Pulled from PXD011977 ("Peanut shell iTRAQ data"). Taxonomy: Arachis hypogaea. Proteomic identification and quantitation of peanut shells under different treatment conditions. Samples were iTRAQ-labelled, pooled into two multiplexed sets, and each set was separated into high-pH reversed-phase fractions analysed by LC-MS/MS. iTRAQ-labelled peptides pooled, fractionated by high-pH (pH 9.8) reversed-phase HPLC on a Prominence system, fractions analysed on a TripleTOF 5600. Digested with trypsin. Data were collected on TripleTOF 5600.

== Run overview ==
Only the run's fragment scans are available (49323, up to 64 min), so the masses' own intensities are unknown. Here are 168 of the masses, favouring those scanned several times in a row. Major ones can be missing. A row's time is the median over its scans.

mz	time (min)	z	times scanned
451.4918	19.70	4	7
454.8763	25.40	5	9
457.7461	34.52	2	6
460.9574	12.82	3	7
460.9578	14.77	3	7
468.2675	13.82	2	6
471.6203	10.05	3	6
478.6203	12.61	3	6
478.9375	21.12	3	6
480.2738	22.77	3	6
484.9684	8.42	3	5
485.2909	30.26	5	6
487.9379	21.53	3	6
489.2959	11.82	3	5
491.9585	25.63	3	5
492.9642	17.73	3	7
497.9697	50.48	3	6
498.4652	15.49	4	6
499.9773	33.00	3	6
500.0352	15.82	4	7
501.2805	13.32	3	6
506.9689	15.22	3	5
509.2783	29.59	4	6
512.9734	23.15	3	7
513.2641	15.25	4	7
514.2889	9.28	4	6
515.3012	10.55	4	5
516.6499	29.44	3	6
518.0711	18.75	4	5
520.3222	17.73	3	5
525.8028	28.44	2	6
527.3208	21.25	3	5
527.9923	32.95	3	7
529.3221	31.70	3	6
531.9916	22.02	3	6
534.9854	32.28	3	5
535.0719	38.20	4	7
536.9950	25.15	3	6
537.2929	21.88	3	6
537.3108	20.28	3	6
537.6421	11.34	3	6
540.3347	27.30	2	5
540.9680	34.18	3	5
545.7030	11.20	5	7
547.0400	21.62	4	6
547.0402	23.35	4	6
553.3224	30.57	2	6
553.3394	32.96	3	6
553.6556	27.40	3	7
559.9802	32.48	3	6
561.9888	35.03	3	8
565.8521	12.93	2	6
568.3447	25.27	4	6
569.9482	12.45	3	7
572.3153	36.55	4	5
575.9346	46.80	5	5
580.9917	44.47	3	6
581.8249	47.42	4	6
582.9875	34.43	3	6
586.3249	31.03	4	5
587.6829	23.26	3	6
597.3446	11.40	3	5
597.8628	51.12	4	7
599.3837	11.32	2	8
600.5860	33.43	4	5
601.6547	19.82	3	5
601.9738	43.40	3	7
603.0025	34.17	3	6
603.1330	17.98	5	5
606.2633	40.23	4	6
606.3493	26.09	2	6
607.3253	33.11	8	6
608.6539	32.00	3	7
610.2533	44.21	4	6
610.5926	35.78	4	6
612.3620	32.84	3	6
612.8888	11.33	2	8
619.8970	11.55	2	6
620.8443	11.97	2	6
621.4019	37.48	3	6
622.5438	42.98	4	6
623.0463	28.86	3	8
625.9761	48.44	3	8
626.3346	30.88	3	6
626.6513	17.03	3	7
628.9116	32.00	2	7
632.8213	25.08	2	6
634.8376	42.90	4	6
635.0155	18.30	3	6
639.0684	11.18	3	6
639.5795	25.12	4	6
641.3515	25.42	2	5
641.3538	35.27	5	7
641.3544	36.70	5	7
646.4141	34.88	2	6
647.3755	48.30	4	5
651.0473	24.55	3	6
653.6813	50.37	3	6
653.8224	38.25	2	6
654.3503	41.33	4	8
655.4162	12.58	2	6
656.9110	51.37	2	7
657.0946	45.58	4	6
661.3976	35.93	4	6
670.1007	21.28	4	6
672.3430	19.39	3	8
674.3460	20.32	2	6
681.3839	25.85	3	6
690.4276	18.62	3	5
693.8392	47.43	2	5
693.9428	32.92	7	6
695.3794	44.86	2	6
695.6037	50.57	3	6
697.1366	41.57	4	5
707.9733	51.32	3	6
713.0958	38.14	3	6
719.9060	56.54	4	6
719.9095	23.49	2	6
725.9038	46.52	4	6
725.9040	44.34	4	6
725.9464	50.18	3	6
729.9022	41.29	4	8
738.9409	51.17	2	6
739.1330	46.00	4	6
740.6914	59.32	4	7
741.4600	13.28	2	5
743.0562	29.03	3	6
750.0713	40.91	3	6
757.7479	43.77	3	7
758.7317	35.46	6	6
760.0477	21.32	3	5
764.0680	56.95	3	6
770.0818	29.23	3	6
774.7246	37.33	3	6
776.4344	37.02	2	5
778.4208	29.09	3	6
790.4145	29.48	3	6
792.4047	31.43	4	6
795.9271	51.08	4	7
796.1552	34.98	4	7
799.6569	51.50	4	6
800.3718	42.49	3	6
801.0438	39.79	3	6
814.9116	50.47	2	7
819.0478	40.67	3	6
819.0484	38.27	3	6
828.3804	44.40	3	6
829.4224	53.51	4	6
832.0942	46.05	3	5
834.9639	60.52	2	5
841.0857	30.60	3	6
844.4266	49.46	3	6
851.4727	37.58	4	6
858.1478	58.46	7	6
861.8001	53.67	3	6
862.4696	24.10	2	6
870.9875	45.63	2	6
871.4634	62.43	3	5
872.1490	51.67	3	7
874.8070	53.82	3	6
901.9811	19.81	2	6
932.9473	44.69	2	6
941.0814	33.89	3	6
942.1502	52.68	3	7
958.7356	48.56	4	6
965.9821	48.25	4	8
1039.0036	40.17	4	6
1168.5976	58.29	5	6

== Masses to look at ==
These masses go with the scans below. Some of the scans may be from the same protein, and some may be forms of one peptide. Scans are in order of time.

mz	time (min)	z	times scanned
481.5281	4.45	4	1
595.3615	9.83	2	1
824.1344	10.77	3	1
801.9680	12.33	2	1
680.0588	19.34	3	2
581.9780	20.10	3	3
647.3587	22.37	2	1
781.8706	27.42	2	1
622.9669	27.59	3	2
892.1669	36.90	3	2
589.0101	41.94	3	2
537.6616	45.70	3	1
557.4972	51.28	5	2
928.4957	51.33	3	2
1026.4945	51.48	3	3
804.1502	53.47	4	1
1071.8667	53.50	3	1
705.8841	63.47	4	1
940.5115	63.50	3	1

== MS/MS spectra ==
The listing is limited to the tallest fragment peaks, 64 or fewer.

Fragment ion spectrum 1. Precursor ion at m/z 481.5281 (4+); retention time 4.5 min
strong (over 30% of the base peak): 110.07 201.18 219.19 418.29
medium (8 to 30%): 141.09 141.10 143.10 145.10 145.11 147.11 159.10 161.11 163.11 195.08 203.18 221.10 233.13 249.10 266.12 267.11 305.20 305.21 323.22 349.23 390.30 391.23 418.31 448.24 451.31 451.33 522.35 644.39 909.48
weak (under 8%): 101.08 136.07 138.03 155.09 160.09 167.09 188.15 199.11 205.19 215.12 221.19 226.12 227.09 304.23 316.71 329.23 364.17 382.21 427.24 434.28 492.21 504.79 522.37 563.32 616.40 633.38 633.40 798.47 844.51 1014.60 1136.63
Putative peptide: [iTRAQ8plex]-IPEHQVAGHQAK[iTRAQ8plex]
Reliability: confident, 99%
Explained peaks: imm. H at 110.07 | b1 at 418.29 | tag ion at 305.21 | y1 at 451.33 | b3 at 644.39 | y2 at 522.35 | int AGH at 266.12 | a1 at 390.30 | b4^2 at 391.23 | y7 at 1014.60 | a3 at 616.40 | y8-NH3^2 at 563.32 | int PEHQ at 492.21 | y1-NH3 at 434.28 | y5 at 844.51 | y9^3 at 427.24 | b8 at 1136.63 | b6^2 at 504.79 | y3-NH3 at 633.38

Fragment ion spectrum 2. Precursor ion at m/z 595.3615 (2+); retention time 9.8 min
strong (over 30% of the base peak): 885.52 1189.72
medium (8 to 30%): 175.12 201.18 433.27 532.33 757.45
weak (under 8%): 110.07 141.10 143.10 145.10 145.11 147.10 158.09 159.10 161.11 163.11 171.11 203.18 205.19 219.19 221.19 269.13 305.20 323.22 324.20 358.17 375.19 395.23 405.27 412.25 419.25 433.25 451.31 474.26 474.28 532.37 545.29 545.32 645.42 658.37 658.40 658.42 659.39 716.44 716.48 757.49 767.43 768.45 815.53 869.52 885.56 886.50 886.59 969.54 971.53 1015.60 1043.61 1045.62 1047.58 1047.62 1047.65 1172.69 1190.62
Putative peptide: [iTRAQ8plex]-QVIAVAER
Reliability: confident, 99%
Explained peaks: parent at 1189.72 | b1 at 433.27 | y1 at 175.12 | y7 at 757.45 | b2 at 532.33 | y5 at 545.29 | y6 at 658.40 | y3-NH3 at 358.17 | b3 at 645.42 | b4 at 716.44 | b5 at 815.53 | b7 at 1015.60 | y1-NH3 at 158.09 | a1 at 405.27 | y3 at 375.19 | y4 at 474.26

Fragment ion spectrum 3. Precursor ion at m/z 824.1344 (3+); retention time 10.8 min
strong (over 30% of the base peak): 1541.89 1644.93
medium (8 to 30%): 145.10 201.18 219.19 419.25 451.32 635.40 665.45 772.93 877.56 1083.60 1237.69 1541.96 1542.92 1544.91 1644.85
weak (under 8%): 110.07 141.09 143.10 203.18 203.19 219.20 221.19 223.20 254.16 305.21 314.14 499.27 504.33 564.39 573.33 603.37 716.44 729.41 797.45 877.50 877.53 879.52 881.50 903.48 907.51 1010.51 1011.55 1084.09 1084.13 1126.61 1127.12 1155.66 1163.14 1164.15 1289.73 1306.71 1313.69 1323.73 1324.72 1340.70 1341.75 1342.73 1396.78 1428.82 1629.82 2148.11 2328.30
Putative peptide: [iTRAQ8plex]-NIAIGRPEEATHPDTLK[iTRAQ8plex]
Reliability: probable, 90%
Explained peaks: y1 at 451.32 | b1 at 419.25 | y3 at 665.45 | b14^2 at 903.48 | b12^2 at 797.45 | imm. H at 110.07 | b3 at 603.37 | y5 at 877.53 | b8 at 1155.66 | y2 at 564.39

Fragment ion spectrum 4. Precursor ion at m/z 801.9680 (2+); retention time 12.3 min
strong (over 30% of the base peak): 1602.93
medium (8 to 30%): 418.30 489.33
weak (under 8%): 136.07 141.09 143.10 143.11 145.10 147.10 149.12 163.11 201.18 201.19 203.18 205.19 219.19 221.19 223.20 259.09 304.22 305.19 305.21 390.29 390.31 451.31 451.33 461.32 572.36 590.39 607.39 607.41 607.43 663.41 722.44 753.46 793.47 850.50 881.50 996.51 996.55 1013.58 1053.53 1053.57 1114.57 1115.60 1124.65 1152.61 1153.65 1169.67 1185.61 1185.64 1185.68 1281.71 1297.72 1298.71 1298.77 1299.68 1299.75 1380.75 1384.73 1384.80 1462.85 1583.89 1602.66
Putative peptide: [iTRAQ8plex]-IATYQDGVK[iTRAQ8plex]
Reliability: confident, 99%
Explained peaks: b1 at 418.30 | b2 at 489.33 | y3 at 607.41 | b6 at 996.55 | y8 at 1185.64 | b4 at 753.46 | tag ion at 305.21 | b8 at 1152.61 | b3 at 590.39 | b7 at 1053.57 | y4 at 722.44 | a1 at 390.31 | parent-NH3^2 at 793.47 | b5 at 881.50 | imm. Y at 136.07 | y5 at 850.50 | b3-H2O at 572.36 | y6 at 1013.58

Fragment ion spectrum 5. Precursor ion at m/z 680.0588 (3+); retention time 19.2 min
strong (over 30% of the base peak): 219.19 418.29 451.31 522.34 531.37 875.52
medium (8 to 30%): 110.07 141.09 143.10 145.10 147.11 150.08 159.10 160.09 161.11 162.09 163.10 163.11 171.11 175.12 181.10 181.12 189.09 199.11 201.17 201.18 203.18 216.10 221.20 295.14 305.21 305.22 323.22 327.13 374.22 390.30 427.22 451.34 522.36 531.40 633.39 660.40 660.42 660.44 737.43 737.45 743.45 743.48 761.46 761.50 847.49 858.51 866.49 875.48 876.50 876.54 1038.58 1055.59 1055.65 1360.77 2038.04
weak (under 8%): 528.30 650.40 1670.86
Putative peptide: [iTRAQ8plex]-LLETNPTVESQAK[iTRAQ8plex]
Reliability: confident, 99%
Explained peaks: b1 at 418.29 | y1 at 451.31 | b5 at 875.52 | b2 at 531.37 | b3 at 660.42 | y2 at 522.36 | y5 at 866.49 | b4 at 761.46 | a1 at 390.30 | y4 at 737.45 | b4-H2O at 743.45 | y3-NH3 at 633.39 | b7-H2O at 1055.59 | int PTVE at 427.22

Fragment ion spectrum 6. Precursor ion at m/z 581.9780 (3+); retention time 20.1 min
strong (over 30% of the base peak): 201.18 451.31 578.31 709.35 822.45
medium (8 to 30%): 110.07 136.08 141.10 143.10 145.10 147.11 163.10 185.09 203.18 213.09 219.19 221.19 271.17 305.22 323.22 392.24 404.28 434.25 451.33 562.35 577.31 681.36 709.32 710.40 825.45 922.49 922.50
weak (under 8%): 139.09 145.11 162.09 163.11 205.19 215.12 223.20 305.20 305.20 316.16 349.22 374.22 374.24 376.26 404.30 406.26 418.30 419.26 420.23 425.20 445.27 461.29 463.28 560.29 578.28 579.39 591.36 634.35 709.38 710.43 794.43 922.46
Putative peptide: [iTRAQ8plex]-SADMLPDMQK[iTRAQ8plex]
Reliability: confident, 99%
Explained peaks: b3 at 578.31 | b4 at 709.35 | y1 at 451.31 | b5 at 822.45 | y2-NH3 at 562.35 | y4 at 825.45 | y5 at 922.50 | b1 at 392.24 | b2 at 463.28 | y2 at 579.39 | b2-H2O at 445.27 | b3-H2O at 560.29 | y3 at 710.43

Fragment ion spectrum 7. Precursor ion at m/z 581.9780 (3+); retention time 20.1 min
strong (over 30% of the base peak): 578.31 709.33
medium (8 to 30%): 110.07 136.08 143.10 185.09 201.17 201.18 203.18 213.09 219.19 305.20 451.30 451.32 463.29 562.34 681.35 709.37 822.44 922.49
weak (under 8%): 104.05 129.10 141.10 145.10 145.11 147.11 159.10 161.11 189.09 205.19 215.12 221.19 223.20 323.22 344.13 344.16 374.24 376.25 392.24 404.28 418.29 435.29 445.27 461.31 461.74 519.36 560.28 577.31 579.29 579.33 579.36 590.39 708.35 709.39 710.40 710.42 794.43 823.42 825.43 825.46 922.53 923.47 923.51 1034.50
The same precursor as scan 6 and at about the same time. The peaks in common include that scan's b1, b2, b3, b5, y1, y3, y4 and y5.
Putative peptide: [iTRAQ8plex]-SADMLPDMQK[iTRAQ8plex]
Reliability: confident, 99%
Explained peaks: b3 at 578.31 | y1 at 451.32 | b5 at 822.44 | b2 at 463.29 | y2-NH3 at 562.34 | y5 at 922.49 | imm. M at 104.05 | b1 at 392.24 | y3 at 710.42 | y4 at 825.46 | b7 at 1034.50 | a5 at 794.43 | y5^2 at 461.74 | a2 at 435.29 | b2-H2O at 445.27

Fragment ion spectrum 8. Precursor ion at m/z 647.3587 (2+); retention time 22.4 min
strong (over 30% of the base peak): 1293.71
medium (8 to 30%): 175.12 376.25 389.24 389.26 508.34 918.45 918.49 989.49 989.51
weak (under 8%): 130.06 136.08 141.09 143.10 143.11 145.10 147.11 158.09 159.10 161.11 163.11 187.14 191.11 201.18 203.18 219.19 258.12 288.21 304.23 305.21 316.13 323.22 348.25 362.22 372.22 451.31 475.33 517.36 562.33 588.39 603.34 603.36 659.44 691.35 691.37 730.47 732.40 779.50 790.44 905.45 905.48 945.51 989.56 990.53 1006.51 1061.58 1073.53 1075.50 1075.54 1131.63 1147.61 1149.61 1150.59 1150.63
Putative peptide: [iTRAQ8plex]-AWEVDTLR
Reliability: confident, 99%
Explained peaks: parent at 1293.71 | y1 at 175.12 | b1 at 376.25 | y3 at 389.24 | y7 at 918.45 | b5 at 905.45 | y6 at 732.40 | y5 at 603.34 | tag ion at 305.21 | b3 at 691.37 | y2 at 288.21 | b2 at 562.33 | b4 at 790.44 | b6 at 1006.51 | y1-NH3 at 158.09 | y3-NH3 at 372.22

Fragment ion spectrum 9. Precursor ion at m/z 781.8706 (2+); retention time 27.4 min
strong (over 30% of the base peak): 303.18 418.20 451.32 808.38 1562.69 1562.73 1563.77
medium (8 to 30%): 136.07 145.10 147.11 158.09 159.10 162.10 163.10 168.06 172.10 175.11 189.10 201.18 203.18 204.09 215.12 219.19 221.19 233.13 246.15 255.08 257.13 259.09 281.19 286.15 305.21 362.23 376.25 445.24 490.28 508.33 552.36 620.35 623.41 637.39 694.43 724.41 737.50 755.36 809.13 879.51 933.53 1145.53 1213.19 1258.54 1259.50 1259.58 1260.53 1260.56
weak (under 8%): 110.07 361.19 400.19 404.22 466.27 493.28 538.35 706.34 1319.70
Putative peptide: [iTRAQ8plex]-GMFDGAFDN[Deamidated]AGR
Reliability: possible, 60%
Could also be: another sequence or form - possible, 40%
Explained peaks: parent at 1562.73 | y3 at 303.18 | y4 at 418.20 | b8 at 1145.53 | b4 at 755.36 | b9 at 1260.56 | y3-NH3 at 286.15 | b1 at 362.23 | y1-NH3 at 158.09 | b2 at 493.28

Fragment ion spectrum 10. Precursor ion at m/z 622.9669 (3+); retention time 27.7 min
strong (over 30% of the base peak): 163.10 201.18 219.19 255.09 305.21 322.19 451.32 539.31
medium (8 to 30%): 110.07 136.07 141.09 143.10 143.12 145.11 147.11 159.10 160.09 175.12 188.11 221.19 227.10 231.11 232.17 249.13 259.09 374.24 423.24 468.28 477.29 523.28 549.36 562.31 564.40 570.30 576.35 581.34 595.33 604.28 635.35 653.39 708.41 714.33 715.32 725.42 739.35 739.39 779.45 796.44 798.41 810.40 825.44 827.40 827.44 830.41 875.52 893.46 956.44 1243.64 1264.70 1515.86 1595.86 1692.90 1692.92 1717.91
Putative peptide: [iTRAQ8plex]-SMTDATELNYDFR
Reliability: probable, 90%
Explained peaks: y2 at 322.19 | tag ion at 305.21 | y6 at 827.40 | b4 at 739.35 | y1 at 175.12 | b5 at 810.40 | b2 at 523.28 | y5 at 714.33 | y7 at 956.44

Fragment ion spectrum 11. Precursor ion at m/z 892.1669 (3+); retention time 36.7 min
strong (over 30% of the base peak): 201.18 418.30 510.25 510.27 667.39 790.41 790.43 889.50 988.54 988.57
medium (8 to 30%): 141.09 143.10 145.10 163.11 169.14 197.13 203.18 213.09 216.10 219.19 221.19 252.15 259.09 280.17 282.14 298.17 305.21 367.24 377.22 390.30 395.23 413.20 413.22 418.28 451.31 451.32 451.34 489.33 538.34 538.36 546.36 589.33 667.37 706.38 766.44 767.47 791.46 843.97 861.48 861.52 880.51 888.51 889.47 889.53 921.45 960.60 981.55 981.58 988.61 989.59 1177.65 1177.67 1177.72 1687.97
Putative peptide: [iTRAQ8plex]-LAGEDVVPPSLDPVTNVESK[iTRAQ8plex]
Reliability: confident, 99%
Explained peaks: b7 at 988.57 | b1 at 418.30 | b6 at 889.50 | b5 at 790.43 | y3 at 667.39 | y13^2 at 843.97 | y2 at 538.36 | y8 at 1177.67 | y6 at 981.55 | tag ion at 305.21 | b2 at 489.33 | b3 at 546.36 | y1 at 451.32 | a1 at 390.30 | int PPSL at 395.23 | y5 at 880.51 | y8^2 at 589.33

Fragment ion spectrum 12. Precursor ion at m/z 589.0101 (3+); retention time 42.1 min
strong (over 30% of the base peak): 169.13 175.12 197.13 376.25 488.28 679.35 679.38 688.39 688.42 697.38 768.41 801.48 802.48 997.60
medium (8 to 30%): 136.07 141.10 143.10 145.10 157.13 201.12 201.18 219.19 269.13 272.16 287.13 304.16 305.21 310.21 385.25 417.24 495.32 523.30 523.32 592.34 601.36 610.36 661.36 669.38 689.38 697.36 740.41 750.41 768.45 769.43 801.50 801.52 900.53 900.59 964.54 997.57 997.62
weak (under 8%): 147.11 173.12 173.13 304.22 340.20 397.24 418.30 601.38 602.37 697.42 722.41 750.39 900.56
Putative peptide: [iTRAQ8plex]-AFSSAPVISLAIER
Reliability: confident, 99%
Explained peaks: b1 at 376.25 | y6 at 688.39 | int PV-CO at 169.13 | b4 at 697.38 | y1 at 175.12 | b4-H2O at 679.38 | y7 at 801.48 | int PV at 197.13 | b5 at 768.41 | y9 at 997.60 | y4 at 488.28 | int IS at 201.12 | b3 at 610.36 | b2 at 523.32 | y5 at 601.36 | b3-H2O at 592.34 | b5-H2O at 750.41 | a2 at 495.32 | b7 at 964.54 | y2-NH3 at 287.13 | a4 at 669.38 | int PVI at 310.21 | y3 at 417.24 | y2 at 304.16 | y8 at 900.56 | int PVIS at 397.24

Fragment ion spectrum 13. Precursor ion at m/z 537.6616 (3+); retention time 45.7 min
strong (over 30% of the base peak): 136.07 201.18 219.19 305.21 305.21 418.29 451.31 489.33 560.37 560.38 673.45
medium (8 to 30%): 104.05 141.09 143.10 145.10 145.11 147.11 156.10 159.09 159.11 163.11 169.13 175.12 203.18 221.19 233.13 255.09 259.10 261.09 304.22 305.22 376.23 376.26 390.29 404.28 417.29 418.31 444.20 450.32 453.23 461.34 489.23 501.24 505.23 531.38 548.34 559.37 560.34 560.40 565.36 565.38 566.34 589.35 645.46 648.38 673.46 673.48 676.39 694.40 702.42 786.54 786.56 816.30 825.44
Putative peptide: [iTRAQ8plex]-LAALLMENK[iTRAQ8plex]
Reliability: confident, 99%
Explained peaks: b3 at 560.37 | b1 at 418.29 | b2 at 489.33 | y1 at 451.31 | b4 at 673.45 | tag ion at 305.21 | y2 at 565.36 | b5 at 786.54 | a1 at 390.29 | y3 at 694.40 | y3-H2O at 676.39 | imm. M at 104.05 | y4 at 825.44 | a2 at 461.34

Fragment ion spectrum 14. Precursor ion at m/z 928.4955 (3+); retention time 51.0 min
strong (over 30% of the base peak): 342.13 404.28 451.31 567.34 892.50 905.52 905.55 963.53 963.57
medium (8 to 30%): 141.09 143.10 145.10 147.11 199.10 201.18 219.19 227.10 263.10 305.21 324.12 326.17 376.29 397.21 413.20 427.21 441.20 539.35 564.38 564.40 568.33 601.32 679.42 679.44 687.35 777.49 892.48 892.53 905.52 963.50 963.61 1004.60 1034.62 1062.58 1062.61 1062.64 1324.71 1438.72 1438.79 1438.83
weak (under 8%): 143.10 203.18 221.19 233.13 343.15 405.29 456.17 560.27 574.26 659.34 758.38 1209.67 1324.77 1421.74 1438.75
Putative peptide: [iTRAQ8plex]-VYPLDAVFDNPEDVPEDIK[iTRAQ8plex]
Reliability: confident, 99%
Explained peaks: b2 at 567.34 | int PED at 342.13 | b1 at 404.28 | y1 at 451.31 | b5 at 892.50 | b6 at 963.53 | y2 at 564.40 | b7 at 1062.61 | int PLD at 326.17 | b9 at 1324.71 | a2 at 539.35 | y5 at 905.52 | b4 at 777.49 | int PEDV at 441.20 | a1 at 376.29 | y6 at 1004.60 | y3 at 679.42 | int PED-H2O at 324.12 | b8 at 1209.67 | b10 at 1438.75 | b10-NH3 at 1421.74

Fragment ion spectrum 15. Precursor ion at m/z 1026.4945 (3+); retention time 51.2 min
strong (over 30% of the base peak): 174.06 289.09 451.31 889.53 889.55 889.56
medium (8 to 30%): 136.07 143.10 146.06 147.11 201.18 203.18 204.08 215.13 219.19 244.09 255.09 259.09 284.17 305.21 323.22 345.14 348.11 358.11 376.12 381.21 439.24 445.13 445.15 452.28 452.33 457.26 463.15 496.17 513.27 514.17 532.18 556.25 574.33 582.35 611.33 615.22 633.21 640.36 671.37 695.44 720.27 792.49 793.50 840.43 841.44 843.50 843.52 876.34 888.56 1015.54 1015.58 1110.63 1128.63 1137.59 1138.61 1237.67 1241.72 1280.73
Putative peptide: [Acetyl]-MDSSSTSSSIDTNEELAYDLPPIMK[iTRAQ8plex]
Reliability: probable, 90%
Explained peaks: y5 at 889.55 | b1 at 174.06 | b2 at 289.09 | y1 at 451.31 | b3 at 376.12 | y8 at 1280.73 | y2 at 582.35 | b3-H2O at 358.11 | b4-H2O at 445.15 | tag ion at 305.21 | b5-H2O at 532.18 | int PPIM at 439.24 | b4 at 463.15 | y4 at 792.49 | a1 at 146.06 | b6-H2O at 633.21 | y3 at 695.44

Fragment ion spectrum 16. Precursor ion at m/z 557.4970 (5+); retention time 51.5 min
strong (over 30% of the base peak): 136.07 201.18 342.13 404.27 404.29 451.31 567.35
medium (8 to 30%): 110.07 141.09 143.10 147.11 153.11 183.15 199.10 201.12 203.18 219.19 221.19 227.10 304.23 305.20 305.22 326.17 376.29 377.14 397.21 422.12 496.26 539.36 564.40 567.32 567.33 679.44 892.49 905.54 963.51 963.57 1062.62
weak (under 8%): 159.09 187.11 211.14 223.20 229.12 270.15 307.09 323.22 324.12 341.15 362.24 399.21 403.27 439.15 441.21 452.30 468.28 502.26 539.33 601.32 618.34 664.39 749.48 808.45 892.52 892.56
Same neutral mass as scan 14, in a different charge state and at about the same time. The peaks in common include scan 14's b1, b2, b5, b7, y1, y2 and y5.
Putative peptide: [iTRAQ8plex]-VYPLDAVFDNPEDVPEDIK[iTRAQ8plex]
Reliability: probable, 90%
Explained peaks: int PED at 342.13 | y1 at 451.31 | b1 at 404.29 | b2 at 567.35 | imm. Y at 136.07 | a2 at 539.36 | y3 at 679.44 | int PLDA at 397.21 | y5 at 905.54 | y2 at 564.40 | a1 at 376.29 | b7 at 1062.62 | b5 at 892.52 | int PED-H2O at 324.12 | b3 at 664.39 | int NPE at 341.15

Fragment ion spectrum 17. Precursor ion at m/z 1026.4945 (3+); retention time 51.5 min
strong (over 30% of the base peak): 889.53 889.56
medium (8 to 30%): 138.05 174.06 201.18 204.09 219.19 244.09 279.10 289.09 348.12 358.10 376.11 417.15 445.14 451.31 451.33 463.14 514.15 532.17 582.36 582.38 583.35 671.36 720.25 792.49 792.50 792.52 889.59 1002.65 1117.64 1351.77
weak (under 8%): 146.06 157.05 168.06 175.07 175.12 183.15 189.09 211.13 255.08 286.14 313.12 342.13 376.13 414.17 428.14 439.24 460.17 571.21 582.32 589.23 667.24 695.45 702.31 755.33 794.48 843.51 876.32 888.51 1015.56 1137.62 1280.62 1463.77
Same precursor as scan 15 and at about the same time. Recurring here: that scan's b1, b2, b3, y2, y3, y4 and y5.
Putative peptide: [Acetyl]-MDSSSTSSSIDTNEELAYDLPPIMK[iTRAQ8plex]
Reliability: probable, 90%
Explained peaks: y5 at 889.56 | b2 at 289.09 | y1 at 451.33 | b4-H2O at 445.14 | b3-H2O at 358.10 | y9 at 1351.77 | b5-H2O at 532.17 | y4 at 792.49 | b3 at 376.11 | b7-H2O at 720.25 | b1 at 174.06 | y7 at 1117.64 | int NE at 244.09 | int YD at 279.10 | y2 at 582.36 | y6 at 1002.65 | a3 at 348.12 | a1 at 146.06 | int PPIM at 439.24 | y3 at 695.45 | int DTNE at 460.17

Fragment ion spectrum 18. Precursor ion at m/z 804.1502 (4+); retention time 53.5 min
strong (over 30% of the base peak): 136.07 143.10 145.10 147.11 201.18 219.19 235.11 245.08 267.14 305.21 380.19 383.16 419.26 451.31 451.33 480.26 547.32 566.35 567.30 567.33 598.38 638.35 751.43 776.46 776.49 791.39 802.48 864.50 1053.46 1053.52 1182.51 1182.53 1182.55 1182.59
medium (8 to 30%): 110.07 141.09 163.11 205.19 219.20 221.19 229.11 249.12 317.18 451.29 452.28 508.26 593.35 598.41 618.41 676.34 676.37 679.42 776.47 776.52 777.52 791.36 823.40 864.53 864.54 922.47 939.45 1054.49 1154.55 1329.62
Putative peptide: [iTRAQ8plex]-NQEDFDEFSDVDELYSSLPLDK[iTRAQ8plex]
Reliability: probable, 90%
Explained peaks: y4 at 776.49 | y1 at 451.31 | b4 at 791.39 | b1 at 419.26 | b2 at 547.32 | b7 at 1182.53 | y2 at 566.35 | b6 at 1053.46 | b3 at 676.37 | y3 at 679.42

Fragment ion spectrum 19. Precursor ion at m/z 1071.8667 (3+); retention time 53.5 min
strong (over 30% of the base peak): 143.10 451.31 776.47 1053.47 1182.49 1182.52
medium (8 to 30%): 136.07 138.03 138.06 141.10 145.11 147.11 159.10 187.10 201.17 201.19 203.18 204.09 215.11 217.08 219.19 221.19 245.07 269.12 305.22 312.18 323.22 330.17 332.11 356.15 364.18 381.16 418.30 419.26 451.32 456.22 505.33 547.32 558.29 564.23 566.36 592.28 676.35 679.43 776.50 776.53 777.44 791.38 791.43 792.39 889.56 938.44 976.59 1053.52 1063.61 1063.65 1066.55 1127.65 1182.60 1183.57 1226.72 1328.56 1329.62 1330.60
Same neutral mass as scan 18, at another charge and at about the same time. Recurring here: scan 18's b1, b2, b4, b6, b7, y3 and y4.
Putative peptide: [iTRAQ8plex]-NQEDFDEFSDVDELYSSLPLDK[iTRAQ8plex]
Reliability: confident, 99%
Explained peaks: y4 at 776.47 | b7 at 1182.52 | b6 at 1053.47 | b3 at 676.35 | y1 at 451.32 | b4 at 791.38 | b1 at 419.26 | b5 at 938.44 | y7 at 1063.65 | imm. Y at 136.07 | b2 at 547.32 | y5 at 889.56 | y3 at 679.43 | y8 at 1226.72 | y6 at 976.59

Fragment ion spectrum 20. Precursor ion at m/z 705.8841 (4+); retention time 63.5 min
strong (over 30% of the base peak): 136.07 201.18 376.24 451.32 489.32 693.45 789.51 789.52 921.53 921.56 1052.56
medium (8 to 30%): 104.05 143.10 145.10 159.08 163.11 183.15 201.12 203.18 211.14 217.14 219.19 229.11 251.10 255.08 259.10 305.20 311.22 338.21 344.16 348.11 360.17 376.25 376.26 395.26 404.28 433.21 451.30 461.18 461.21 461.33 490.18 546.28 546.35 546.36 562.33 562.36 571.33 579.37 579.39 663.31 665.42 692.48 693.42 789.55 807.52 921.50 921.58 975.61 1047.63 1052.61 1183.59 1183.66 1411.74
Putative peptide: [iTRAQ8plex]-AIGFIDMMIDYSIANAPLQK[iTRAQ8plex] as its M+1 isotope
Reliability: possible, 45%
Could also be: [iTRAQ8plex]-AIGFIDMMIDYSIAN[Deamidated]APLQK[iTRAQ8plex] - possible, 45%
The extra dalton could be deamidation or an isotope peak.
Explained peaks (best match): b6 at 921.53 | y1 at 451.32 | b7 at 1052.56 | y4 at 789.51 | b2 at 489.32 | b3 at 546.35 | b4 at 693.42 | y4^2 at 395.26 | y2-NH3 at 562.36 | b1 at 376.25 | y2 at 579.37 | a4 at 665.42 | b8 at 1183.59 | b10 at 1411.74 | imm. M at 104.05 | y8-NH3^2 at 571.33 | a2 at 461.33

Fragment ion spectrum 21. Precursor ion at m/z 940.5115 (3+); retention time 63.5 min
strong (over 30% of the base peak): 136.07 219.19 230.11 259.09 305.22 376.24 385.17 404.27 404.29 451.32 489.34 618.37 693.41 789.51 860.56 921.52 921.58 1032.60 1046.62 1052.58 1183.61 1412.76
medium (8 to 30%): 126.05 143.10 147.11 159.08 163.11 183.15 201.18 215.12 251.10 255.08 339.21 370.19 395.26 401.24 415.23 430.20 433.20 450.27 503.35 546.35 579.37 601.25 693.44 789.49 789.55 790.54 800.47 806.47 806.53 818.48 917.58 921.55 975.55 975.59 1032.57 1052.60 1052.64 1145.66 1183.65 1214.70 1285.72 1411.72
Putative peptide: [iTRAQ8plex]-AIGFIDMMIDYSIANAPLQK[iTRAQ8plex]
Reliability: confident, 99%
Explained peaks: imm. Y at 136.07 | y1 at 451.32 | b7 at 1052.58 | b6 at 921.52 | b1 at 376.24 | y4 at 789.51 | b2 at 489.34 | y5 at 860.56 | b8 at 1183.61 | b4 at 693.41 | b10 at 1411.72 | y2 at 579.37 | int GFID at 433.20 | b3 at 546.35 | y4^2 at 395.26

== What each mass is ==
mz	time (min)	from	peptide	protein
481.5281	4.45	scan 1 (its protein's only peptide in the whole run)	[iTRAQ8plex]-IPEHQVAGHQAK[iTRAQ8plex]	Inositol polyphosphate multikinase (A0A444XYP5) (rests on one peptide)
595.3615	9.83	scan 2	[iTRAQ8plex]-QVIAVAER	Coatomer subunit alpha (A0A445BGN3)
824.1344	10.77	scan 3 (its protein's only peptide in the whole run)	[iTRAQ8plex]-NIAIGRPEEATHPDTLK[iTRAQ8plex]	TIP1 (rests on one peptide)
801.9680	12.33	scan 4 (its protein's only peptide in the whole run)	[iTRAQ8plex]-IATYQDGVK[iTRAQ8plex]	Glucosidase 2 subunit beta (A0A445DHF7) (rests on one peptide)
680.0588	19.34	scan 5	[iTRAQ8plex]-LLETNPTVESQAK[iTRAQ8plex]	Coatomer subunit alpha (A0A445BGN3)
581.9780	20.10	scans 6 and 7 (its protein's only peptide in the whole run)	[iTRAQ8plex]-SADMLPDMQK[iTRAQ8plex]	Dynein light chain (A0A444ZG15) (rests on one peptide)
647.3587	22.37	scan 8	[iTRAQ8plex]-AWEVDTLR	Coatomer subunit alpha (A0A445BGN3)
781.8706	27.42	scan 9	[iTRAQ8plex]-GMFDGAFDN[Deamidated]AGR (uncertain)	Coatomer subunit alpha (A0A445BGN3), if the peptide is right
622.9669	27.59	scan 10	[iTRAQ8plex]-SMTDATELNYDFR	Coatomer subunit alpha (A0A445BGN3)
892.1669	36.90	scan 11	[iTRAQ8plex]-LAGEDVVPPSLDPVTNVESK[iTRAQ8plex]	Alpha/beta hydrolase fold-3 domain-containing protein (A0A444Y437)
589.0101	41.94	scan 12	[iTRAQ8plex]-AFSSAPVISLAIER	Coatomer subunit alpha (A0A445BGN3)
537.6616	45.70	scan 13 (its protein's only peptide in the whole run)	[iTRAQ8plex]-LAALLMENK[iTRAQ8plex]	PCI domain-containing protein (A0A445B439) (rests on one peptide)
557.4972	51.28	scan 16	[iTRAQ8plex]-VYPLDAVFDNPEDVPEDIK[iTRAQ8plex]	ENR1-3
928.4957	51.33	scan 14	[iTRAQ8plex]-VYPLDAVFDNPEDVPEDIK[iTRAQ8plex]	ENR1-3
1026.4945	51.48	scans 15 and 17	[Acetyl]-MDSSSTSSSIDTNEELAYDLPPIMK[iTRAQ8plex]	Alpha/beta hydrolase fold-3 domain-containing protein (A0A444Y437)
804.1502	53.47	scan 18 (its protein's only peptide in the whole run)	[iTRAQ8plex]-NQEDFDEFSDVDELYSSLPLDK[iTRAQ8plex]	CCR4-NOT transcription complex subunit (A0A445EJJ1) (rests on one peptide)
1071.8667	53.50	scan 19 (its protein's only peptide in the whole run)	[iTRAQ8plex]-NQEDFDEFSDVDELYSSLPLDK[iTRAQ8plex]	CCR4-NOT transcription complex subunit (A0A445EJJ1) (rests on one peptide)
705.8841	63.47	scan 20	[iTRAQ8plex]-AIGFIDMMIDYSIANAPLQK[iTRAQ8plex] as its M+1 isotope (uncertain)	ENR1-3
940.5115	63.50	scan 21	[iTRAQ8plex]-AIGFIDMMIDYSIANAPLQK[iTRAQ8plex]	ENR1-3

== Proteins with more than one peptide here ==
- Scans 2, 5, 8, 10 and 12: 5 peptides of Coatomer subunit alpha (Ahy_A09g042704, A0A445BGN3). These scans cover residues 238-245, 966-979, 1120-1132 and 1136-1156 of its 1217 residues. Scan 9 may belong here too.
- Scans 11, 15 and 17: 2 peptides of Alpha/beta hydrolase fold-3 domain-containing protein (Ahy_B08g092461, A0A444Y437). These scans cover residues 1-25 and 35-54 of its 328 residues.
- Scans 14, 16, 20 and 21: 2 peptides of Enoyl-[acyl-carrier-protein] reductase [NADH], chloroplastic (ENR1-3, D8KXZ8). These scans cover residues 157-175 and 315-334 of its 389 residues.